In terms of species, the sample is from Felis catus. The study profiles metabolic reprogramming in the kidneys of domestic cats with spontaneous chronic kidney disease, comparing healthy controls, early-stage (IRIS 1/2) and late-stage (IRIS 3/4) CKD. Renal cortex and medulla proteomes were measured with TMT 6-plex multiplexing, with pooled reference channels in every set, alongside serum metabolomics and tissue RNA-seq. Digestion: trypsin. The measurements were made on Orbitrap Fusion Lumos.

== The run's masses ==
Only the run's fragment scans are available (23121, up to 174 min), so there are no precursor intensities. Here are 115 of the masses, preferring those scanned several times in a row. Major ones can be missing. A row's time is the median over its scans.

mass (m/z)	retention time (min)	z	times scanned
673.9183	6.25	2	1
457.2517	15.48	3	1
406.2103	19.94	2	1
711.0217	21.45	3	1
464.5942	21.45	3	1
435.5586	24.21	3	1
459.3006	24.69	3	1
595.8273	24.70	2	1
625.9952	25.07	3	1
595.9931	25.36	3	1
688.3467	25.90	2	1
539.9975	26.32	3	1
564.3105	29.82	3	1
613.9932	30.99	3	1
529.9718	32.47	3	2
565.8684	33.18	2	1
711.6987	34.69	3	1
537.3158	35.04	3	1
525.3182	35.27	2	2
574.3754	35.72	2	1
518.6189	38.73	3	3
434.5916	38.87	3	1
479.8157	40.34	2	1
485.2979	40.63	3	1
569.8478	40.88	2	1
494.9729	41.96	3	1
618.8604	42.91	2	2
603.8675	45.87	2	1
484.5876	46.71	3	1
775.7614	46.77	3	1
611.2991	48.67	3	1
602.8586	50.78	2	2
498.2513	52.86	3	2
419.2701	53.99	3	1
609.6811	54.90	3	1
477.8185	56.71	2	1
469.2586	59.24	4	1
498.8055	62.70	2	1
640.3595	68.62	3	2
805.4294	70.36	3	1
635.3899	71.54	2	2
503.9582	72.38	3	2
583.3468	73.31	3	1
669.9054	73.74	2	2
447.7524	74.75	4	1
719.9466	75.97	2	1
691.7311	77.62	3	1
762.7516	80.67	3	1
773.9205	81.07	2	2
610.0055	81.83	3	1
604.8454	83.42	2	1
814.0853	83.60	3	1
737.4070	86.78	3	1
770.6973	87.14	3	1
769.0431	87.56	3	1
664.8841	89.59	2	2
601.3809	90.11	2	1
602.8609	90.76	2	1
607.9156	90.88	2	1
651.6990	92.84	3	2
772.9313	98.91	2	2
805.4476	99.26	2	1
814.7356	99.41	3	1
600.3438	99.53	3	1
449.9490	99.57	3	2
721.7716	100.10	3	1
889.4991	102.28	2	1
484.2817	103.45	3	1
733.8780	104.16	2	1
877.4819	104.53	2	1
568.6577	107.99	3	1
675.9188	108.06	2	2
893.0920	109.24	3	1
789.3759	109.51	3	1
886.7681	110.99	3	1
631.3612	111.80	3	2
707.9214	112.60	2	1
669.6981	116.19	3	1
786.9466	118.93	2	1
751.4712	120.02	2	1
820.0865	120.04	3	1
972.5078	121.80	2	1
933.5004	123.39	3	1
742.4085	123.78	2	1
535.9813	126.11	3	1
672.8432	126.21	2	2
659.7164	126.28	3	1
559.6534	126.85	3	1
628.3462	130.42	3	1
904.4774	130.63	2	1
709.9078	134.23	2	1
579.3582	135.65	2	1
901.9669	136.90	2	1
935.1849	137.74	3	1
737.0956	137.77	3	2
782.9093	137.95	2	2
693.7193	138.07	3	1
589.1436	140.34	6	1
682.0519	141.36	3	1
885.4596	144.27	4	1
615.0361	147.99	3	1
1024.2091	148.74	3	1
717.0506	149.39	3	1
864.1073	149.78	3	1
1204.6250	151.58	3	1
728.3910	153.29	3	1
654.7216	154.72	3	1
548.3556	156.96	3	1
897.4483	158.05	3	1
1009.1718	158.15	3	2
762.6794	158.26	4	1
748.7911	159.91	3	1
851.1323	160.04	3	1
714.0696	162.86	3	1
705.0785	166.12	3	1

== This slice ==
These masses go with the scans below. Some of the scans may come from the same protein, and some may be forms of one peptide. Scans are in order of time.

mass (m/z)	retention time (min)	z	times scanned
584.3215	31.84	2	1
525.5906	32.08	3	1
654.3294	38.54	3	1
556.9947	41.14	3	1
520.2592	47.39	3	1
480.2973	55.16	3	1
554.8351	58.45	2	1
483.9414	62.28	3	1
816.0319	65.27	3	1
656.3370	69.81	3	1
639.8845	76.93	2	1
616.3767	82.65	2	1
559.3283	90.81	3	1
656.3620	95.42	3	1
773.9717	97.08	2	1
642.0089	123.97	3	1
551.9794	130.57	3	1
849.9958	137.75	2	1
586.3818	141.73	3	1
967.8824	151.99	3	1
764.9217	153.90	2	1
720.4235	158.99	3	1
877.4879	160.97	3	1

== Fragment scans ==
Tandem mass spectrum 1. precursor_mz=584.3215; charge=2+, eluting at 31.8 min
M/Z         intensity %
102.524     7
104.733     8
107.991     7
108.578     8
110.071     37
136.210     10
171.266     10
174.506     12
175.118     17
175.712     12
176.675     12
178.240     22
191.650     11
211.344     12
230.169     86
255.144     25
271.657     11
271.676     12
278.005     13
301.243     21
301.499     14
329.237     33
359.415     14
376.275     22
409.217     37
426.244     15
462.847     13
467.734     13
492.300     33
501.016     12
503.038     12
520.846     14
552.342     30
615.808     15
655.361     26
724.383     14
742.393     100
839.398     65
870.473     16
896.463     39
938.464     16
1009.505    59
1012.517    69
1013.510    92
Fragment annotation:
- 175.118: y1
- 230.169: intact tag
- 255.144: y2-17
- 301.243: a1
- 329.237: b1
- 409.217: y4-17
- 426.244: y4
- 492.300: b2
- 655.361: b3
- 724.383: b4-18
- 742.393: b4
- 839.398: y7
- 896.463: b6
Top candidate: (tmt)-VYYSPGPR (high)
Source protein: Thioredoxin domain-containing protein (SCO1, A0ABI8AB32)

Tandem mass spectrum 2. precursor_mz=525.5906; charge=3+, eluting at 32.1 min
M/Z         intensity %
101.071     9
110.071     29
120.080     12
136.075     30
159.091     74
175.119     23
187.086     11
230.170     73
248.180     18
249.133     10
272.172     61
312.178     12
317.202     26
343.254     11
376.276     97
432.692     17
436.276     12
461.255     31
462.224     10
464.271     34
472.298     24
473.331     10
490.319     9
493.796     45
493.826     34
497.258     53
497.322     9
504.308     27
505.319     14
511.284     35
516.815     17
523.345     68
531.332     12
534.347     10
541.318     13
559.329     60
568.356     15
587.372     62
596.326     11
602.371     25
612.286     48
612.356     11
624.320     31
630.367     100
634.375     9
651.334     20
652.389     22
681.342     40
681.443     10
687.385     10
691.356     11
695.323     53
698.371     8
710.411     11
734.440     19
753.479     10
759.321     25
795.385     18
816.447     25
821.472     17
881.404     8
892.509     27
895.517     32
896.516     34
Fragment annotation:
- 101.071: Imm-Q
- 110.071: Imm-H
- 159.091: Imm-W
- 175.119: y1
- 230.170: intact tag
- 249.133: y4^2+
- 312.178: y2
- 343.254: b1
- 472.298: b2
- 497.258: y4
- 531.332: a3
- 541.318: b3-18
- 559.329: b3
- 602.371: a4
- 612.286: y5
- 612.356: b4-18
- 630.367: b4
- 695.323: y6-64
- 759.321: y6
- 816.447: b5
- 881.404: y7-64
Top candidate: (tmt)-IESAWM(ox)DGQHR (high)
Source protein: EGF-like domain-containing protein (LRP2, A0ABI8A380)

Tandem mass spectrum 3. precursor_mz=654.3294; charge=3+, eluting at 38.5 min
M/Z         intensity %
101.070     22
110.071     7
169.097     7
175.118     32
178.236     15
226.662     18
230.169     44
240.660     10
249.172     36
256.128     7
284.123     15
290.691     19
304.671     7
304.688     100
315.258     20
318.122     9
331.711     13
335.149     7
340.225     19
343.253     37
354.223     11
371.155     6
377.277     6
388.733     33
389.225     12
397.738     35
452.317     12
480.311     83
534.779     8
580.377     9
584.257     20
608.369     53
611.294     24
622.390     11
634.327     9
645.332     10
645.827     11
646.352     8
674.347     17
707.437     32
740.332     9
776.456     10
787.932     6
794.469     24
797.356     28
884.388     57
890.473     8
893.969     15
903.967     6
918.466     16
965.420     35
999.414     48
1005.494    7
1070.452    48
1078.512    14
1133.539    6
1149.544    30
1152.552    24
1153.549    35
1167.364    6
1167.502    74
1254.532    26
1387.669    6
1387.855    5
Fragment annotation:
- 101.070: Imm-Q
- 110.071: Imm-H
- 169.097: int(PA)
- 175.118: y1
- 230.169: intact tag
- 240.660: b2^2+
- 256.128: int(SPA)
- 284.123: int(PAD)
- 304.688: b3^2+
- 315.258: a1
- 318.122: y2-17
- 335.149: y2
- 343.253: b1
- 354.223: b4^2+
- 371.155: int(SPAD)
- 388.733: b5-18^2+
- 389.225: b5-17^2+
- 397.738: b5^2+
- 452.317: a2
- 480.311: b2
- 580.377: a3
- 584.257: y10^2+
- 608.369: b3
- 611.294: y4
- 707.437: b4
- 740.332: y5
- 776.456: b5-18
- 794.469: b5
- 797.356: y6
- 884.388: y7
- 999.414: y8
- 1070.452: y9
- 1167.502: y10
- 1254.532: y11
Top candidate: (tmt)-LHQVSPADSGEYIC(cam)R (high)
Source protein: Heparan sulfate proteoglycan 2 (HSPG2, A0ABI8AJ26)

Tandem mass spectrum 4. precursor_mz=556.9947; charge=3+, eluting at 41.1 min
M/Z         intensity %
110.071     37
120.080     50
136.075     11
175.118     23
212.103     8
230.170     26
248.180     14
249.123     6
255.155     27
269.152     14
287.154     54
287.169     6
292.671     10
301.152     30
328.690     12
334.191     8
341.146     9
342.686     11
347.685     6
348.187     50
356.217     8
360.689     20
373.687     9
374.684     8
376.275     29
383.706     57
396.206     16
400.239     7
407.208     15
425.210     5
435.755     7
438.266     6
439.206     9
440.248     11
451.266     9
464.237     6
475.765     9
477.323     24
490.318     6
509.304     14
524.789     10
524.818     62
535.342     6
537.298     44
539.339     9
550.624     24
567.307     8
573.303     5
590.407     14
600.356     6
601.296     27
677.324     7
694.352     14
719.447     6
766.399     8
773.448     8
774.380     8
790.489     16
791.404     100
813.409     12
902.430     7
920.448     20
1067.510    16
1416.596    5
Fragment annotation:
- 110.071: Imm-H
- 230.170: intact tag
- 348.187: b4^2+
- 376.275: y1
- 383.706: b5^2+
- 438.266: b2
- 440.248: b6^2+
- 475.765: b7^2+
- 477.323: y2
- 567.307: b3
- 590.407: y3
- 719.447: y4
- 766.399: b5
- 790.489: y5
Top candidate: (tmt)-AHEQALAELTK(tmt) (high)
Source protein: Ski2 like RNA helicase (SKIV2L, A0ABI7YWR9)

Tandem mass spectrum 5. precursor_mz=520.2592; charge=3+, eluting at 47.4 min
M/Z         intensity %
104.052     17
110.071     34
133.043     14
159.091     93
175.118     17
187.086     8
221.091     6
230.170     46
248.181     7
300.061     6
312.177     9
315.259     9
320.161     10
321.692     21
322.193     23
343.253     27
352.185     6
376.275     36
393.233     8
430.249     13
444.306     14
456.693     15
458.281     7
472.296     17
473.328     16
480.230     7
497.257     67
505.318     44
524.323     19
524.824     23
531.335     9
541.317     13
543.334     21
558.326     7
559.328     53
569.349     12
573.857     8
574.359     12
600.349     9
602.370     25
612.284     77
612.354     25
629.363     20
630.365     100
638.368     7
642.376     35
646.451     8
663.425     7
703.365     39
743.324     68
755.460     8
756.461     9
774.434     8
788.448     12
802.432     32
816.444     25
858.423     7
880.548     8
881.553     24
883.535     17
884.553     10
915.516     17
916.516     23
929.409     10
Against scan 2, this peptide measures about 15.99 Da lighter. The peaks in common include that scan's b2, b3, b4, b5, y1, y2, y4 and y5. Shifted by that mass: that scan's y6 to 743.324.
Fragment annotation:
- 104.052: Imm-M
- 110.071: Imm-H
- 159.091: Imm-W
- 175.118: y1
- 230.170: intact tag
- 312.177: y2
- 315.259: a1
- 343.253: b1
- 444.306: a2
- 456.693: y7-17^2+
- 472.296: b2
- 480.230: y4-17
- 497.257: y4
- 531.335: a3
- 541.317: b3-18
- 559.328: b3
- 602.370: a4
- 612.284: y5
- 612.354: b4-18
- 630.365: b4
- 743.324: y6
- 788.448: a5
- 816.444: b5
- 929.409: y7
Top candidate: (tmt)-IESAWMDGQHR (high)
Source protein: EGF-like domain-containing protein (LRP2, A0ABI8A380)

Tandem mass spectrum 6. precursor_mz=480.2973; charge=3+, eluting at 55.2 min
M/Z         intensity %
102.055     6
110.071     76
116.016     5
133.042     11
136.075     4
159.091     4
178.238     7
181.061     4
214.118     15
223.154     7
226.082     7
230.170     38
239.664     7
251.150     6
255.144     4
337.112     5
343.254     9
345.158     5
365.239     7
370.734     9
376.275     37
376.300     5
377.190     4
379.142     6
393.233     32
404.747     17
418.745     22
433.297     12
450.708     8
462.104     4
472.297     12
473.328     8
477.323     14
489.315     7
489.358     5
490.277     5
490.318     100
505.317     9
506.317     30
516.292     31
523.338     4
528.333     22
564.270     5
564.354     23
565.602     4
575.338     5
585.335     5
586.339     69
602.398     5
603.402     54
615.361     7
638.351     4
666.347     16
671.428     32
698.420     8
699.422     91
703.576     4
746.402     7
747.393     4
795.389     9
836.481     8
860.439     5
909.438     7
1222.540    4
Fragment annotation:
- 102.055: Imm-E
- 110.071: Imm-H
- 223.154: int(IH-28)
- 230.170: intact tag
- 251.150: int(IH)
- 343.254: b1
- 370.734: y5^2+
- 376.275: y1
- 418.745: b5^2+
- 433.297: y2
- 472.297: b2
- 490.318: y3
- 586.339: b3
- 603.402: y4
- 671.428: a4
- 699.422: b4
- 836.481: b5
Top candidate: (tmt)-IENIHIGGK(tmt) (high)
Source protein: AP-3 complex subunit beta (AP3B1, A0ABI7Y2X3)

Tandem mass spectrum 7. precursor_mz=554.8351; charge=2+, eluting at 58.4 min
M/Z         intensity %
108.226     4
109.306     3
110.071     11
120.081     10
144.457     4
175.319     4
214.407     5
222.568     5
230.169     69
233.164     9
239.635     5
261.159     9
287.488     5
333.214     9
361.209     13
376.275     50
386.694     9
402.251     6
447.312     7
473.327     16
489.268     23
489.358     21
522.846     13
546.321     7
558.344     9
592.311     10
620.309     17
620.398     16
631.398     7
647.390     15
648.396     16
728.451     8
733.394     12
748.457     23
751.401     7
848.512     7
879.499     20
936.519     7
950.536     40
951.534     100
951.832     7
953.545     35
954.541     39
Fragment annotation: -
Top candidate: no reliable match

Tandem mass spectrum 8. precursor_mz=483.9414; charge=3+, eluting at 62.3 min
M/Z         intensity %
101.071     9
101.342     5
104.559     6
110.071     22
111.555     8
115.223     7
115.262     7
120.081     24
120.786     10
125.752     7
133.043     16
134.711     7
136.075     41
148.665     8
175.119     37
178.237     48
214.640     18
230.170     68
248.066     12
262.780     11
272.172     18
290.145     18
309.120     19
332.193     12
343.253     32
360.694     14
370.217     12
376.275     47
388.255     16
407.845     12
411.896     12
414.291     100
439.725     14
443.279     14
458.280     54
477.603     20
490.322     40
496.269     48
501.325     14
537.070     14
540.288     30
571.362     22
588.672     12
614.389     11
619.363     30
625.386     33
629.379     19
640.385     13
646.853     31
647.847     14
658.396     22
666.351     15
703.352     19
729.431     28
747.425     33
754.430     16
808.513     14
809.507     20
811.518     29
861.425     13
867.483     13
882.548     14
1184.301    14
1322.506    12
Fragment annotation:
- 136.075: Imm-Y
- 175.119: y1
- 214.640: y3^2+
- 230.170: intact tag
- 272.172: y2
- 343.253: b1
- 360.694: y5^2+
- 439.725: y7^2+
- 458.280: b2
- 477.603: precursor-18^3+
- 496.269: y8^2+
- 540.288: y4-17
- 571.362: b3
- 640.385: b4-18
- 658.396: b4
- 703.352: y5-17
- 729.431: b5
- 861.425: y7-17
Top candidate: (tmt)-LDLSAYERPR as its M+1 isotope (high)
Source protein: BEACH domain-containing protein (WDR81, A0ABI8AJJ9)

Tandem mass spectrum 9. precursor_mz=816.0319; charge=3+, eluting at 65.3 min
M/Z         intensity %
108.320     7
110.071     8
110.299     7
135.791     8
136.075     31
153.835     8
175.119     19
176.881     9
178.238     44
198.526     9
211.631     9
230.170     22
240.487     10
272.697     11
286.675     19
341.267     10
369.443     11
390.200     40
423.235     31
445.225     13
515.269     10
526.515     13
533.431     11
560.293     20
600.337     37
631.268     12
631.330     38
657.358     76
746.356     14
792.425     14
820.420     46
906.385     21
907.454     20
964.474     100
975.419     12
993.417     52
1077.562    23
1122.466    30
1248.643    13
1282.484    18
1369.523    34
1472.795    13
Fragment annotation:
- 110.071: Imm-H
- 136.075: Imm-Y
- 175.119: y1
- 230.170: intact tag
- 390.200: b1
- 423.235: y3
- 560.293: y4
- 600.337: b3
- 631.330: y5
- 657.358: b4
- 746.356: y6
- 792.425: a5
- 820.420: b5
- 906.385: y7
- 907.454: b6
- 964.474: b7
- 993.417: y8
- 1077.562: b8
- 1122.466: y9
- 1282.484: y10
- 1369.523: y11
Top candidate: (tmt)-C(cam)PIGYSGLSC(cam)ESC(cam)DAHFTR (high)
Source protein: Heparan sulfate proteoglycan 2 (HSPG2, A0ABI8AJ26)

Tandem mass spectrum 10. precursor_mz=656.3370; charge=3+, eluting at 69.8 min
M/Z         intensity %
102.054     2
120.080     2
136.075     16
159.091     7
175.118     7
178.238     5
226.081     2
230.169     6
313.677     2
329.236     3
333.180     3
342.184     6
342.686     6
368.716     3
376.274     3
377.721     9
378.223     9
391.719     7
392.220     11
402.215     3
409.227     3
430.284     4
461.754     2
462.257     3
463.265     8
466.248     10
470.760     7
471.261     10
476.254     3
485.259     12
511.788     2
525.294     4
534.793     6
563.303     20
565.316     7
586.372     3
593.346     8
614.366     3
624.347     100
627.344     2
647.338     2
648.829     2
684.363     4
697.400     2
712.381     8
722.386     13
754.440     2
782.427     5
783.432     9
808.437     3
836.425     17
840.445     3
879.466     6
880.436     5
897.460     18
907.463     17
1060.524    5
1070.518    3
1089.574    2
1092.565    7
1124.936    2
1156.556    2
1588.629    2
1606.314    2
Fragment annotation:
- 102.054: Imm-E
- 120.080: Imm-F
- 136.075: Imm-Y
- 175.118: y1
- 230.169: intact tag
- 329.236: b1
- 409.227: y3
- 430.284: b2
- 466.248: y4
- 565.316: y5
- 593.346: b3
- 712.381: y6
- 722.386: b4
- 808.437: a5
- 836.425: b5
- 840.445: y7
- 879.466: a6
- 880.436: y8-17
- 897.460: y8
- 907.463: b6
- 1060.524: y9
- 1070.518: b7
Top candidate: (tmt)-VTYENAYGQFVGPHR (high)
Source protein: Thioredoxin reductase 1, cytoplasmic (TXNRD1, A0ABI7XWG7)

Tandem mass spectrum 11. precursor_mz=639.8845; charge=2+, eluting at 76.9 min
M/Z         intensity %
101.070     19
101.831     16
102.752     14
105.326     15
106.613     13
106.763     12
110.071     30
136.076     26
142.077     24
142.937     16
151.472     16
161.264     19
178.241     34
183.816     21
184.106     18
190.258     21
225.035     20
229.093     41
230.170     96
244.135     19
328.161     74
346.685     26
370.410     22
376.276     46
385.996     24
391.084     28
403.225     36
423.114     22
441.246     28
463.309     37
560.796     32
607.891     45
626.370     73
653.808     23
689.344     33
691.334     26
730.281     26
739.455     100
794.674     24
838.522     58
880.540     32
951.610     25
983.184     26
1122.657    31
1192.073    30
Fragment annotation:
- 136.076: Imm-Y
- 229.093: b2
- 230.170: intact tag
- 328.161: b3
- 376.276: y1
- 441.246: b4
- 463.309: y2
- 626.370: y3
- 739.455: y4
- 838.522: y5
- 951.610: y6
Top candidate: NNVLVLYSK(tmt) (high)
Source protein: Thioredoxin domain-containing protein (PDIA5, A0ABI7XN70)

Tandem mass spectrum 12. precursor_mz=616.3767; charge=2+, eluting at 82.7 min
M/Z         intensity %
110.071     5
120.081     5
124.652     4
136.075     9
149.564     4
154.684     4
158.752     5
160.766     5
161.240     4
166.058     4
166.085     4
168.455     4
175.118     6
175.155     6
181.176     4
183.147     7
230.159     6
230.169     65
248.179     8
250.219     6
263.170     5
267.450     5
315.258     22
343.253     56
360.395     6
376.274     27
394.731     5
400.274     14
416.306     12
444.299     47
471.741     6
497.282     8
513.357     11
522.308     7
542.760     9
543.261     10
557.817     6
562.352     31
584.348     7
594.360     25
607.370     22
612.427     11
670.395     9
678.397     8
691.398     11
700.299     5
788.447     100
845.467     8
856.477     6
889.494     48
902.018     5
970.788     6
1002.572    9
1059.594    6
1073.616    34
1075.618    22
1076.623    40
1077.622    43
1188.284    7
Fragment annotation: -
Top candidate: no peptide assigned

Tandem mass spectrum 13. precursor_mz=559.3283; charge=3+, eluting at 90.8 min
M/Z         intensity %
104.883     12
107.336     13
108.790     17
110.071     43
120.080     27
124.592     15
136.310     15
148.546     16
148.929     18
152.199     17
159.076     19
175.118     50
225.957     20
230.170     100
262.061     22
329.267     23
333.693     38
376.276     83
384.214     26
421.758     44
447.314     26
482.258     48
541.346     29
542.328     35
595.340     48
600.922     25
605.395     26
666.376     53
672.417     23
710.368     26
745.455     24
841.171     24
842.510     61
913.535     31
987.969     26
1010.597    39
Fragment annotation:
- 110.071: Imm-H
- 175.118: y1
- 230.170: intact tag
- 333.693: b4^2+
- 421.758: y8^2+
- 482.258: b2
- 595.340: b3
- 666.376: b4
- 745.455: y7
- 842.510: y8
- 913.535: y9
- 1010.597: y10
Top candidate: (tmt)-DHLAPAPGLLSLSR (high)
Source protein: Ski2 like RNA helicase (SKIV2L, A0ABI7YWR9)

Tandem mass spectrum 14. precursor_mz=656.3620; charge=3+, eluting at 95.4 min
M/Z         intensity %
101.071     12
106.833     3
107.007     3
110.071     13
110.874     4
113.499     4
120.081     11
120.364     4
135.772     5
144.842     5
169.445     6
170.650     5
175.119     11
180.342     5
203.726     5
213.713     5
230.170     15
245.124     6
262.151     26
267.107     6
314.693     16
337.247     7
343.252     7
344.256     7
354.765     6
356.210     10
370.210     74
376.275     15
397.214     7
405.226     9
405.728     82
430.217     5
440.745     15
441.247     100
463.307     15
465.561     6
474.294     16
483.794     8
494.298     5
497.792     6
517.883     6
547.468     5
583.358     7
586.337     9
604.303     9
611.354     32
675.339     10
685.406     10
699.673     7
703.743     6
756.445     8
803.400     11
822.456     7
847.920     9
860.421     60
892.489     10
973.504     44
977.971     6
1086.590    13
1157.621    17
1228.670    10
Fragment annotation:
- 101.071: Imm-Q
- 110.071: Imm-H
- 175.119: y1
- 230.170: intact tag
- 245.124: y2-17
- 262.151: y2
- 343.252: b1
- 370.210: b4^2+
- 397.214: b5-17^2+
- 405.728: b5^2+
- 441.247: b6^2+
- 474.294: b2
- 497.792: b7^2+
- 583.358: a3
- 604.303: y5
- 611.354: b3
- 675.339: y6
- 803.400: y7
- 860.421: y8
- 973.504: y9
- 1086.590: y10
- 1157.621: y11
- 1228.670: y12
Top candidate: (tmt)-LMHQAALLGQALNDSR (low) or (tmt)-LMHQAALLGQAVQDSR (low)
More than one sequence is compatible with the scan.

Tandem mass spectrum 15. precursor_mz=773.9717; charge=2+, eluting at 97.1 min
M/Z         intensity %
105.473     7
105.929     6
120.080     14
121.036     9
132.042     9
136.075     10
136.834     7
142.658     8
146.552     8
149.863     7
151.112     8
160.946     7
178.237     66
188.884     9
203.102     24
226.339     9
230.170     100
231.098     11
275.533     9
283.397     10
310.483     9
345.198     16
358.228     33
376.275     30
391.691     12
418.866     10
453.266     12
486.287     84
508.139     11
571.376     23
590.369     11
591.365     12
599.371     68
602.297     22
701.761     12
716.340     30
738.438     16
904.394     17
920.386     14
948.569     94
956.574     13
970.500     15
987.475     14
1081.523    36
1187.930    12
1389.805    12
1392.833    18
Fragment annotation:
- 120.080: Imm-F
- 230.170: intact tag
- 358.228: b1
- 376.275: y1
- 486.287: b2
- 571.376: a3
- 591.365: y3
- 599.371: b3
- 738.438: y4
- 948.569: y6
- 956.574: b6
Top candidate: (tmt)-QQIPIFSQK(tmt) (high)
Source protein: Omega-amidase NIT2 (NIT2, A0ABI7X8I0)

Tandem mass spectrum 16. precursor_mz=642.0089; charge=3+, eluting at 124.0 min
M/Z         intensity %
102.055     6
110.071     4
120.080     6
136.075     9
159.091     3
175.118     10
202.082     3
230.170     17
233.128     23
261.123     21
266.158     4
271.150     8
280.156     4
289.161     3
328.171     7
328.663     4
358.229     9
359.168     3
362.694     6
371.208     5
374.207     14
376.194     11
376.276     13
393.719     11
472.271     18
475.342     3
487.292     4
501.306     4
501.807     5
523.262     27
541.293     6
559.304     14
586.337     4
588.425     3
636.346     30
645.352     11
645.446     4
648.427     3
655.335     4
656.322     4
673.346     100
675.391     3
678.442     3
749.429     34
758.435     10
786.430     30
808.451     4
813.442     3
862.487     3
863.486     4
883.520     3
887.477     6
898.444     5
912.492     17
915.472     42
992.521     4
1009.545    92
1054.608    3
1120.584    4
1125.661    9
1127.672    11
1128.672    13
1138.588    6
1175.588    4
Fragment annotation:
- 102.055: Imm-E
- 120.080: Imm-F
- 136.075: Imm-Y
- 175.118: y1
- 202.082: int(NS)
- 230.170: intact tag
- 233.128: int(PY-28)
- 261.123: int(PY)
- 271.150: y2-18
- 289.161: y2
- 358.229: b1
- 359.168: y3-17
- 374.207: int(PYL)
- 376.194: y3
- 472.271: b2
- 487.292: int(PYLI)
- 523.262: y4
- 541.293: b3-18
- 559.304: b3
- 636.346: y5
- 645.352: a4
- 655.335: b4-18
- 656.322: b4-17
- 673.346: b4
- 749.429: y6
- 758.435: a5
- 786.430: b5
- 887.477: a6
- 898.444: b6-17
- 912.492: y7
- 915.472: b6
- 992.521: y8-17
- 1009.545: y8
- 1120.584: y9-18
- 1138.588: y9
- 1175.588: b8
Top candidate: (tmt)-QNSNIEPYLIFSNR (high)
Source protein: EGF-like domain-containing protein (LRP2, A0ABI8A380)

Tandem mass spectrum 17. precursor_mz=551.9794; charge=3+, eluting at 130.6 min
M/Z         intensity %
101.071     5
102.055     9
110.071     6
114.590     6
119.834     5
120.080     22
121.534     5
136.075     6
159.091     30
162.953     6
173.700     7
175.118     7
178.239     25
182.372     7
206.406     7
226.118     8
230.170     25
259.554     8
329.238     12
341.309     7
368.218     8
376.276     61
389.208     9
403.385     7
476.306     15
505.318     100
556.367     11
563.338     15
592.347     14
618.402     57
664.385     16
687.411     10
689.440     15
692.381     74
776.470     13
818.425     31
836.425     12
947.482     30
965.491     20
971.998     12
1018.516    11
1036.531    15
Fragment annotation:
- 102.055: Imm-E
- 120.080: Imm-F
- 159.091: Imm-W
- 230.170: intact tag
- 329.238: b1
- 376.276: y1
- 476.306: b2
- 505.318: y2
- 563.338: b3
- 618.402: y3
- 664.385: a4
- 689.440: y4
- 692.381: b4
- 776.470: y5
- 947.482: b6-18
- 965.491: b6
- 1018.516: b7-18
- 1036.531: b7
Top candidate: (tmt)-VFSEWSAIEK(tmt) (high)
Source protein: PX domain-containing protein (SNX4, A0ABI7X5T3)

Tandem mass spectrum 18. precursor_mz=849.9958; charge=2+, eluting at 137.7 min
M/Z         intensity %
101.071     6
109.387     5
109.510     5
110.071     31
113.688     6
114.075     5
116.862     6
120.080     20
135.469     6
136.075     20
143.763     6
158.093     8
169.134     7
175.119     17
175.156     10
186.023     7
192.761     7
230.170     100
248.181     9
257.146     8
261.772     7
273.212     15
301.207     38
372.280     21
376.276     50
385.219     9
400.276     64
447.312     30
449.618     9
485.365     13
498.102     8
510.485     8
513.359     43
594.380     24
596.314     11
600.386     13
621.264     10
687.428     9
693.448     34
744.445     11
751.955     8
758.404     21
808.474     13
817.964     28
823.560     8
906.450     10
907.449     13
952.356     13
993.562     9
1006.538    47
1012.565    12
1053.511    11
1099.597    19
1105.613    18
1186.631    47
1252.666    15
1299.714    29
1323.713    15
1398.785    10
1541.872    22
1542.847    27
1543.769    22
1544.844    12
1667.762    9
Fragment annotation:
- 120.080: Imm-F
- 230.170: intact tag
- 273.212: a1
- 301.207: b1
- 372.280: a2
- 376.276: y1
- 400.276: b2
- 447.312: y2
- 485.365: a3
- 513.359: b3
- 594.380: y3
- 600.386: b4
- 687.428: b5
- 693.448: y4
- 744.445: b6
- 808.474: y5
- 1006.538: b8
- 1012.565: y7
- 1099.597: y8
- 1105.613: b9
- 1186.631: y9
- 1252.666: b10
- 1299.714: y10
- 1323.713: b11
- 1398.785: y11
Top candidate: (tmt)-AVISSGFDVFAK(tmt) (high)
Source protein: Complement C2 (C2, A0ABI7YSI3)

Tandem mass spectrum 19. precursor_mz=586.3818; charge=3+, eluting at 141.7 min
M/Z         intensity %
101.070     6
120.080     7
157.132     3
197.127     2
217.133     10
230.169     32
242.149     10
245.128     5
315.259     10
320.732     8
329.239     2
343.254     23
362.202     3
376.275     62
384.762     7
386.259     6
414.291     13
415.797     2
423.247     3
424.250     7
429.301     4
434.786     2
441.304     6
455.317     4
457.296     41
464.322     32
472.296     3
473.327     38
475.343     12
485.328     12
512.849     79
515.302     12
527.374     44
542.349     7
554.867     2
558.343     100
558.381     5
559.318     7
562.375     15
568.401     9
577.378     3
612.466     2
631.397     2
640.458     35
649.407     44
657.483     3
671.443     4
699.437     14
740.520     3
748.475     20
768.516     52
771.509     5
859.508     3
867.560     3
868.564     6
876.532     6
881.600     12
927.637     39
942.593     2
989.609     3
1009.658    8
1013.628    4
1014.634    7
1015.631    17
Fragment annotation:
- 101.070: Imm-Q
- 230.169: intact tag
- 315.259: a1
- 343.254: b1
- 376.275: y1
- 414.291: b2
- 472.296: y11^3+
- 475.343: y2
- 527.374: b3
- 562.375: y3
- 612.466: a4
- 631.397: y4-18
- 640.458: b4
- 649.407: y4
- 699.437: y11-17^2+
- 740.520: a5
- 748.475: y5
- 768.516: b5
- 859.508: y6-17
- 876.532: y6
- 881.600: b6
- 989.609: y7
- 1009.658: b7
Top candidate: (tmt)-LALIQLQVSSVK(tmt) (high)
Source protein: Omega-amidase NIT2 (NIT2, A0ABI7X8I0)

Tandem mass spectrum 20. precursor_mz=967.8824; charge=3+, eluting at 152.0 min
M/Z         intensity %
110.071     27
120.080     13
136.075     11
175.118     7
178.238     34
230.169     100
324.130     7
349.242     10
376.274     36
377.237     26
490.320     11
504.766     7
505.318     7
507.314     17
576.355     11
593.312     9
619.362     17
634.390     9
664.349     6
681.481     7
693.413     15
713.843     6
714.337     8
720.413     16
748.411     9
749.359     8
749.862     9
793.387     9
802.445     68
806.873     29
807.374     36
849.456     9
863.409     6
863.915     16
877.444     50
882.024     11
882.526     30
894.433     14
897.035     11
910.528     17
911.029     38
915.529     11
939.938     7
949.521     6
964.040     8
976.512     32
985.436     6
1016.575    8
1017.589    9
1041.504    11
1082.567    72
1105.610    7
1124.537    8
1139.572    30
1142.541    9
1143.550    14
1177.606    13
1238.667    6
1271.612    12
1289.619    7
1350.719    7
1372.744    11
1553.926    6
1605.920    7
Fragment annotation:
- 120.080: Imm-F
- 136.075: Imm-Y
- 230.169: intact tag
- 349.242: a1
- 376.274: y1
- 377.237: b1
- 490.320: b2
- 507.314: y2
- 619.362: b3
- 681.481: int(PLLK(tmt))
- 693.413: y4
- 720.413: y8^2+
- 748.411: b4
- 849.456: a5
- 877.444: b5
- 882.024: y11^2+
- 910.528: b11^2+
- 976.512: b6
- 1082.567: y7
- 1139.572: b7
Top candidate: (tmt)-FLEEEVYPLLK(tmt)PYESVMK(tmt) (high)
Source protein: Adenylosuccinate lyase (ADSL, A0ABI8ADP7)

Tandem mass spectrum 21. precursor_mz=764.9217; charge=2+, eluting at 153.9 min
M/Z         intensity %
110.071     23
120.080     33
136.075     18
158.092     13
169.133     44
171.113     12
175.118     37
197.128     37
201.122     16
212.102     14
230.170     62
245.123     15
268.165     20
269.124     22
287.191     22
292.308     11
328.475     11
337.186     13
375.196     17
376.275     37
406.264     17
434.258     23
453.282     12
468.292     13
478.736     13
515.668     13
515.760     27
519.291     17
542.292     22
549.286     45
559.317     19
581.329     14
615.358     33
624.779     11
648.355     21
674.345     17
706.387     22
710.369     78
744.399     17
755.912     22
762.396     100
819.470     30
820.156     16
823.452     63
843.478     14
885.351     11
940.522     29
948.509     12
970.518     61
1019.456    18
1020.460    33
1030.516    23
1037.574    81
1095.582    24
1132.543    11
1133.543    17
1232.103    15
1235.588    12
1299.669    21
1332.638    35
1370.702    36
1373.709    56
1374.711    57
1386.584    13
Fragment annotation:
- 120.080: Imm-F
- 158.092: y1-17
- 175.118: y1
- 230.170: intact tag
- 245.123: y2-17
- 287.191: b1
- 406.264: a2
- 434.258: b2
- 542.292: y5-17
- 559.317: y5
- 581.329: b3
- 706.387: y6
- 710.369: b4
- 755.912: precursor-18^2+
- 819.470: y7
- 823.452: b5
- 948.509: y8
- 970.518: b6
- 1095.582: y9
Top candidate: (tmt)-GFFELFPSLSR (high)
Source protein: Aspartyl aminopeptidase (DNPEP, A0ABI7XXC0)

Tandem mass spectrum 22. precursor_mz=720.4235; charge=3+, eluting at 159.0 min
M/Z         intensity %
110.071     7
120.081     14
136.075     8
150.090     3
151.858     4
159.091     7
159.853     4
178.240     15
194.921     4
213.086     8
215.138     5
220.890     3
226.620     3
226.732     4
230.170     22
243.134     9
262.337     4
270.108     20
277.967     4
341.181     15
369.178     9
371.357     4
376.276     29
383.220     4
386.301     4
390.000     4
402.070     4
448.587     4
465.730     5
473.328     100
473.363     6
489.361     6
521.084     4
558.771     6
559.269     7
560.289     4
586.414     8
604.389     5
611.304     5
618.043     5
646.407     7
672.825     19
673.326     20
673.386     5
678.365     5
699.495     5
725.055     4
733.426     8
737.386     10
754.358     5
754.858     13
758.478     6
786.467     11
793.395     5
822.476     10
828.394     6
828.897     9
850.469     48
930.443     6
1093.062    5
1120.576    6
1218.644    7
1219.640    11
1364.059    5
Fragment annotation:
- 120.081: Imm-F
- 230.170: intact tag
- 270.108: int(PDG)
- 369.178: int(PDGV)
- 376.276: y1
- 473.328: y2
- 586.414: y3
- 611.304: int(PDGVLE)
- 673.386: b5-64
- 699.495: y4
- 737.386: b5
- 786.467: b6-64
- 822.476: a6
- 850.469: b6
- 1218.644: b10
- 1219.640: b10 isotope
Top candidate: (tmt)-GM(ox)VFGIPDGVLELIPK(tmt) (fairly high)
Source protein: Heparan sulfate proteoglycan 2 (HSPG2, A0ABI8AJ26)

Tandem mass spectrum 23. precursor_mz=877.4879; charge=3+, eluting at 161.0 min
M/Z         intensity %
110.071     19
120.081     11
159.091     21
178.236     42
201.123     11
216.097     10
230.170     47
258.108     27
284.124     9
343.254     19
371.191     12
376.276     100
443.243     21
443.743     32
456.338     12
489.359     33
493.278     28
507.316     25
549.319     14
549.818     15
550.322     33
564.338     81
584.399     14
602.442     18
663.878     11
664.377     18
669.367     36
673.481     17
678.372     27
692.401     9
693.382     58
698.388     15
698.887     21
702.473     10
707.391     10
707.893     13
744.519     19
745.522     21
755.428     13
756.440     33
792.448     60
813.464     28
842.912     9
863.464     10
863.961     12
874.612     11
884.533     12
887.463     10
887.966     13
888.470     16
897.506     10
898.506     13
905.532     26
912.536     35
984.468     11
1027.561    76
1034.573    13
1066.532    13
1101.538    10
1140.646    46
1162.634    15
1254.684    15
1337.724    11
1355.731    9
Fragment annotation:
- 216.097: int(NT)
- 230.170: intact tag
- 258.108: int(QE)
- 343.254: b1
- 371.191: int(LQE)
- 376.276: y1
- 456.338: b2
- 507.316: y2
- 564.338: y3
- 584.399: b3
- 693.382: y4
- 756.440: b5
- 792.448: y5
- 813.464: b6
- 905.532: y6
- 912.536: b7
- 1027.561: b8
- 1034.573: y7
- 1140.646: b9
- 1162.634: y8
- 1254.684: b10
- 1337.724: b11-18
- 1355.731: b11
Top candidate: (tmt)-IIQGDGVDINTLQEIVEGMK(tmt) (high)
Source protein: Nicotinamide phosphoribosyltransferase (NAMPT, A0ABI7XB65)

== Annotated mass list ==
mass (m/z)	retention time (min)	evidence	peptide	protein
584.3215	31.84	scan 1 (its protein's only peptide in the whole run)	(tmt)-VYYSPGPR	SCO1 (rests on one peptide)
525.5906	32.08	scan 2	(tmt)-IESAWM(ox)DGQHR	LRP2
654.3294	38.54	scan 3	(tmt)-LHQVSPADSGEYIC(cam)R	HSPG2
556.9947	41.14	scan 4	(tmt)-AHEQALAELTK(tmt)	SKIV2L
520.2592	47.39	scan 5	(tmt)-IESAWMDGQHR	LRP2
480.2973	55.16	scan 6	(tmt)-IENIHIGGK(tmt)	AP3B1
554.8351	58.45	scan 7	no label	-
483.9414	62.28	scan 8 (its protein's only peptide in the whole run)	(tmt)-LDLSAYERPR as its M+1 isotope	WDR81 (rests on one peptide)
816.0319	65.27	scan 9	(tmt)-C(cam)PIGYSGLSC(cam)ESC(cam)DAHFTR	HSPG2
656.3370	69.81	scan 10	(tmt)-VTYENAYGQFVGPHR	TXNRD1
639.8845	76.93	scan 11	NNVLVLYSK(tmt)	PDIA5
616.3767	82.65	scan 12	no label	-
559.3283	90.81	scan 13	(tmt)-DHLAPAPGLLSLSR	SKIV2L
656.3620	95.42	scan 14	(tmt)-LMHQAALLGQALNDSR (uncertain)	-
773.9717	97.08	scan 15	(tmt)-QQIPIFSQK(tmt)	NIT2
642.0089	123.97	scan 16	(tmt)-QNSNIEPYLIFSNR	LRP2
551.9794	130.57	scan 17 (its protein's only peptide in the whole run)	(tmt)-VFSEWSAIEK(tmt)	SNX4 (rests on one peptide)
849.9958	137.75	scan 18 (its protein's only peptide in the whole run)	(tmt)-AVISSGFDVFAK(tmt)	Complement C2 (A0ABI7YSI3) (rests on one peptide)
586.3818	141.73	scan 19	(tmt)-LALIQLQVSSVK(tmt)	NIT2
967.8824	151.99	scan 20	(tmt)-FLEEEVYPLLK(tmt)PYESVMK(tmt)	ADSL
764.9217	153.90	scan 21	(tmt)-GFFELFPSLSR	DNPEP
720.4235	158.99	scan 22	(tmt)-GM(ox)VFGIPDGVLELIPK(tmt)	HSPG2
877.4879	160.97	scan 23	(tmt)-IIQGDGVDINTLQEIVEGMK(tmt)	NAMPT

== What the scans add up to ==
- Scans 2, 5 and 16: 2 peptides of EGF-like domain-containing protein (LRP2, A0ABI8A380). These scans cover residues 3193-3206 and 4208-4218 of its 4651 residues.
- Scans 3, 9 and 22: 3 peptides of Heparan sulfate proteoglycan 2 (HSPG2, A0ABI8AJ26). These scans cover residues 481-496, 728-746 and 2204-2218 of its 4402 residues.
- Scans 4 and 13: 2 peptides of Ski2 like RNA helicase (SKIV2L, A0ABI7YWR9). These scans cover residues 200-213 and 781-791 of its 1251 residues.
- Scans 15 and 19: 2 peptides of Omega-amidase NIT2 (NIT2, A0ABI7X8I0). These scans cover residues 4-15 and 254-262 of its 274 residues.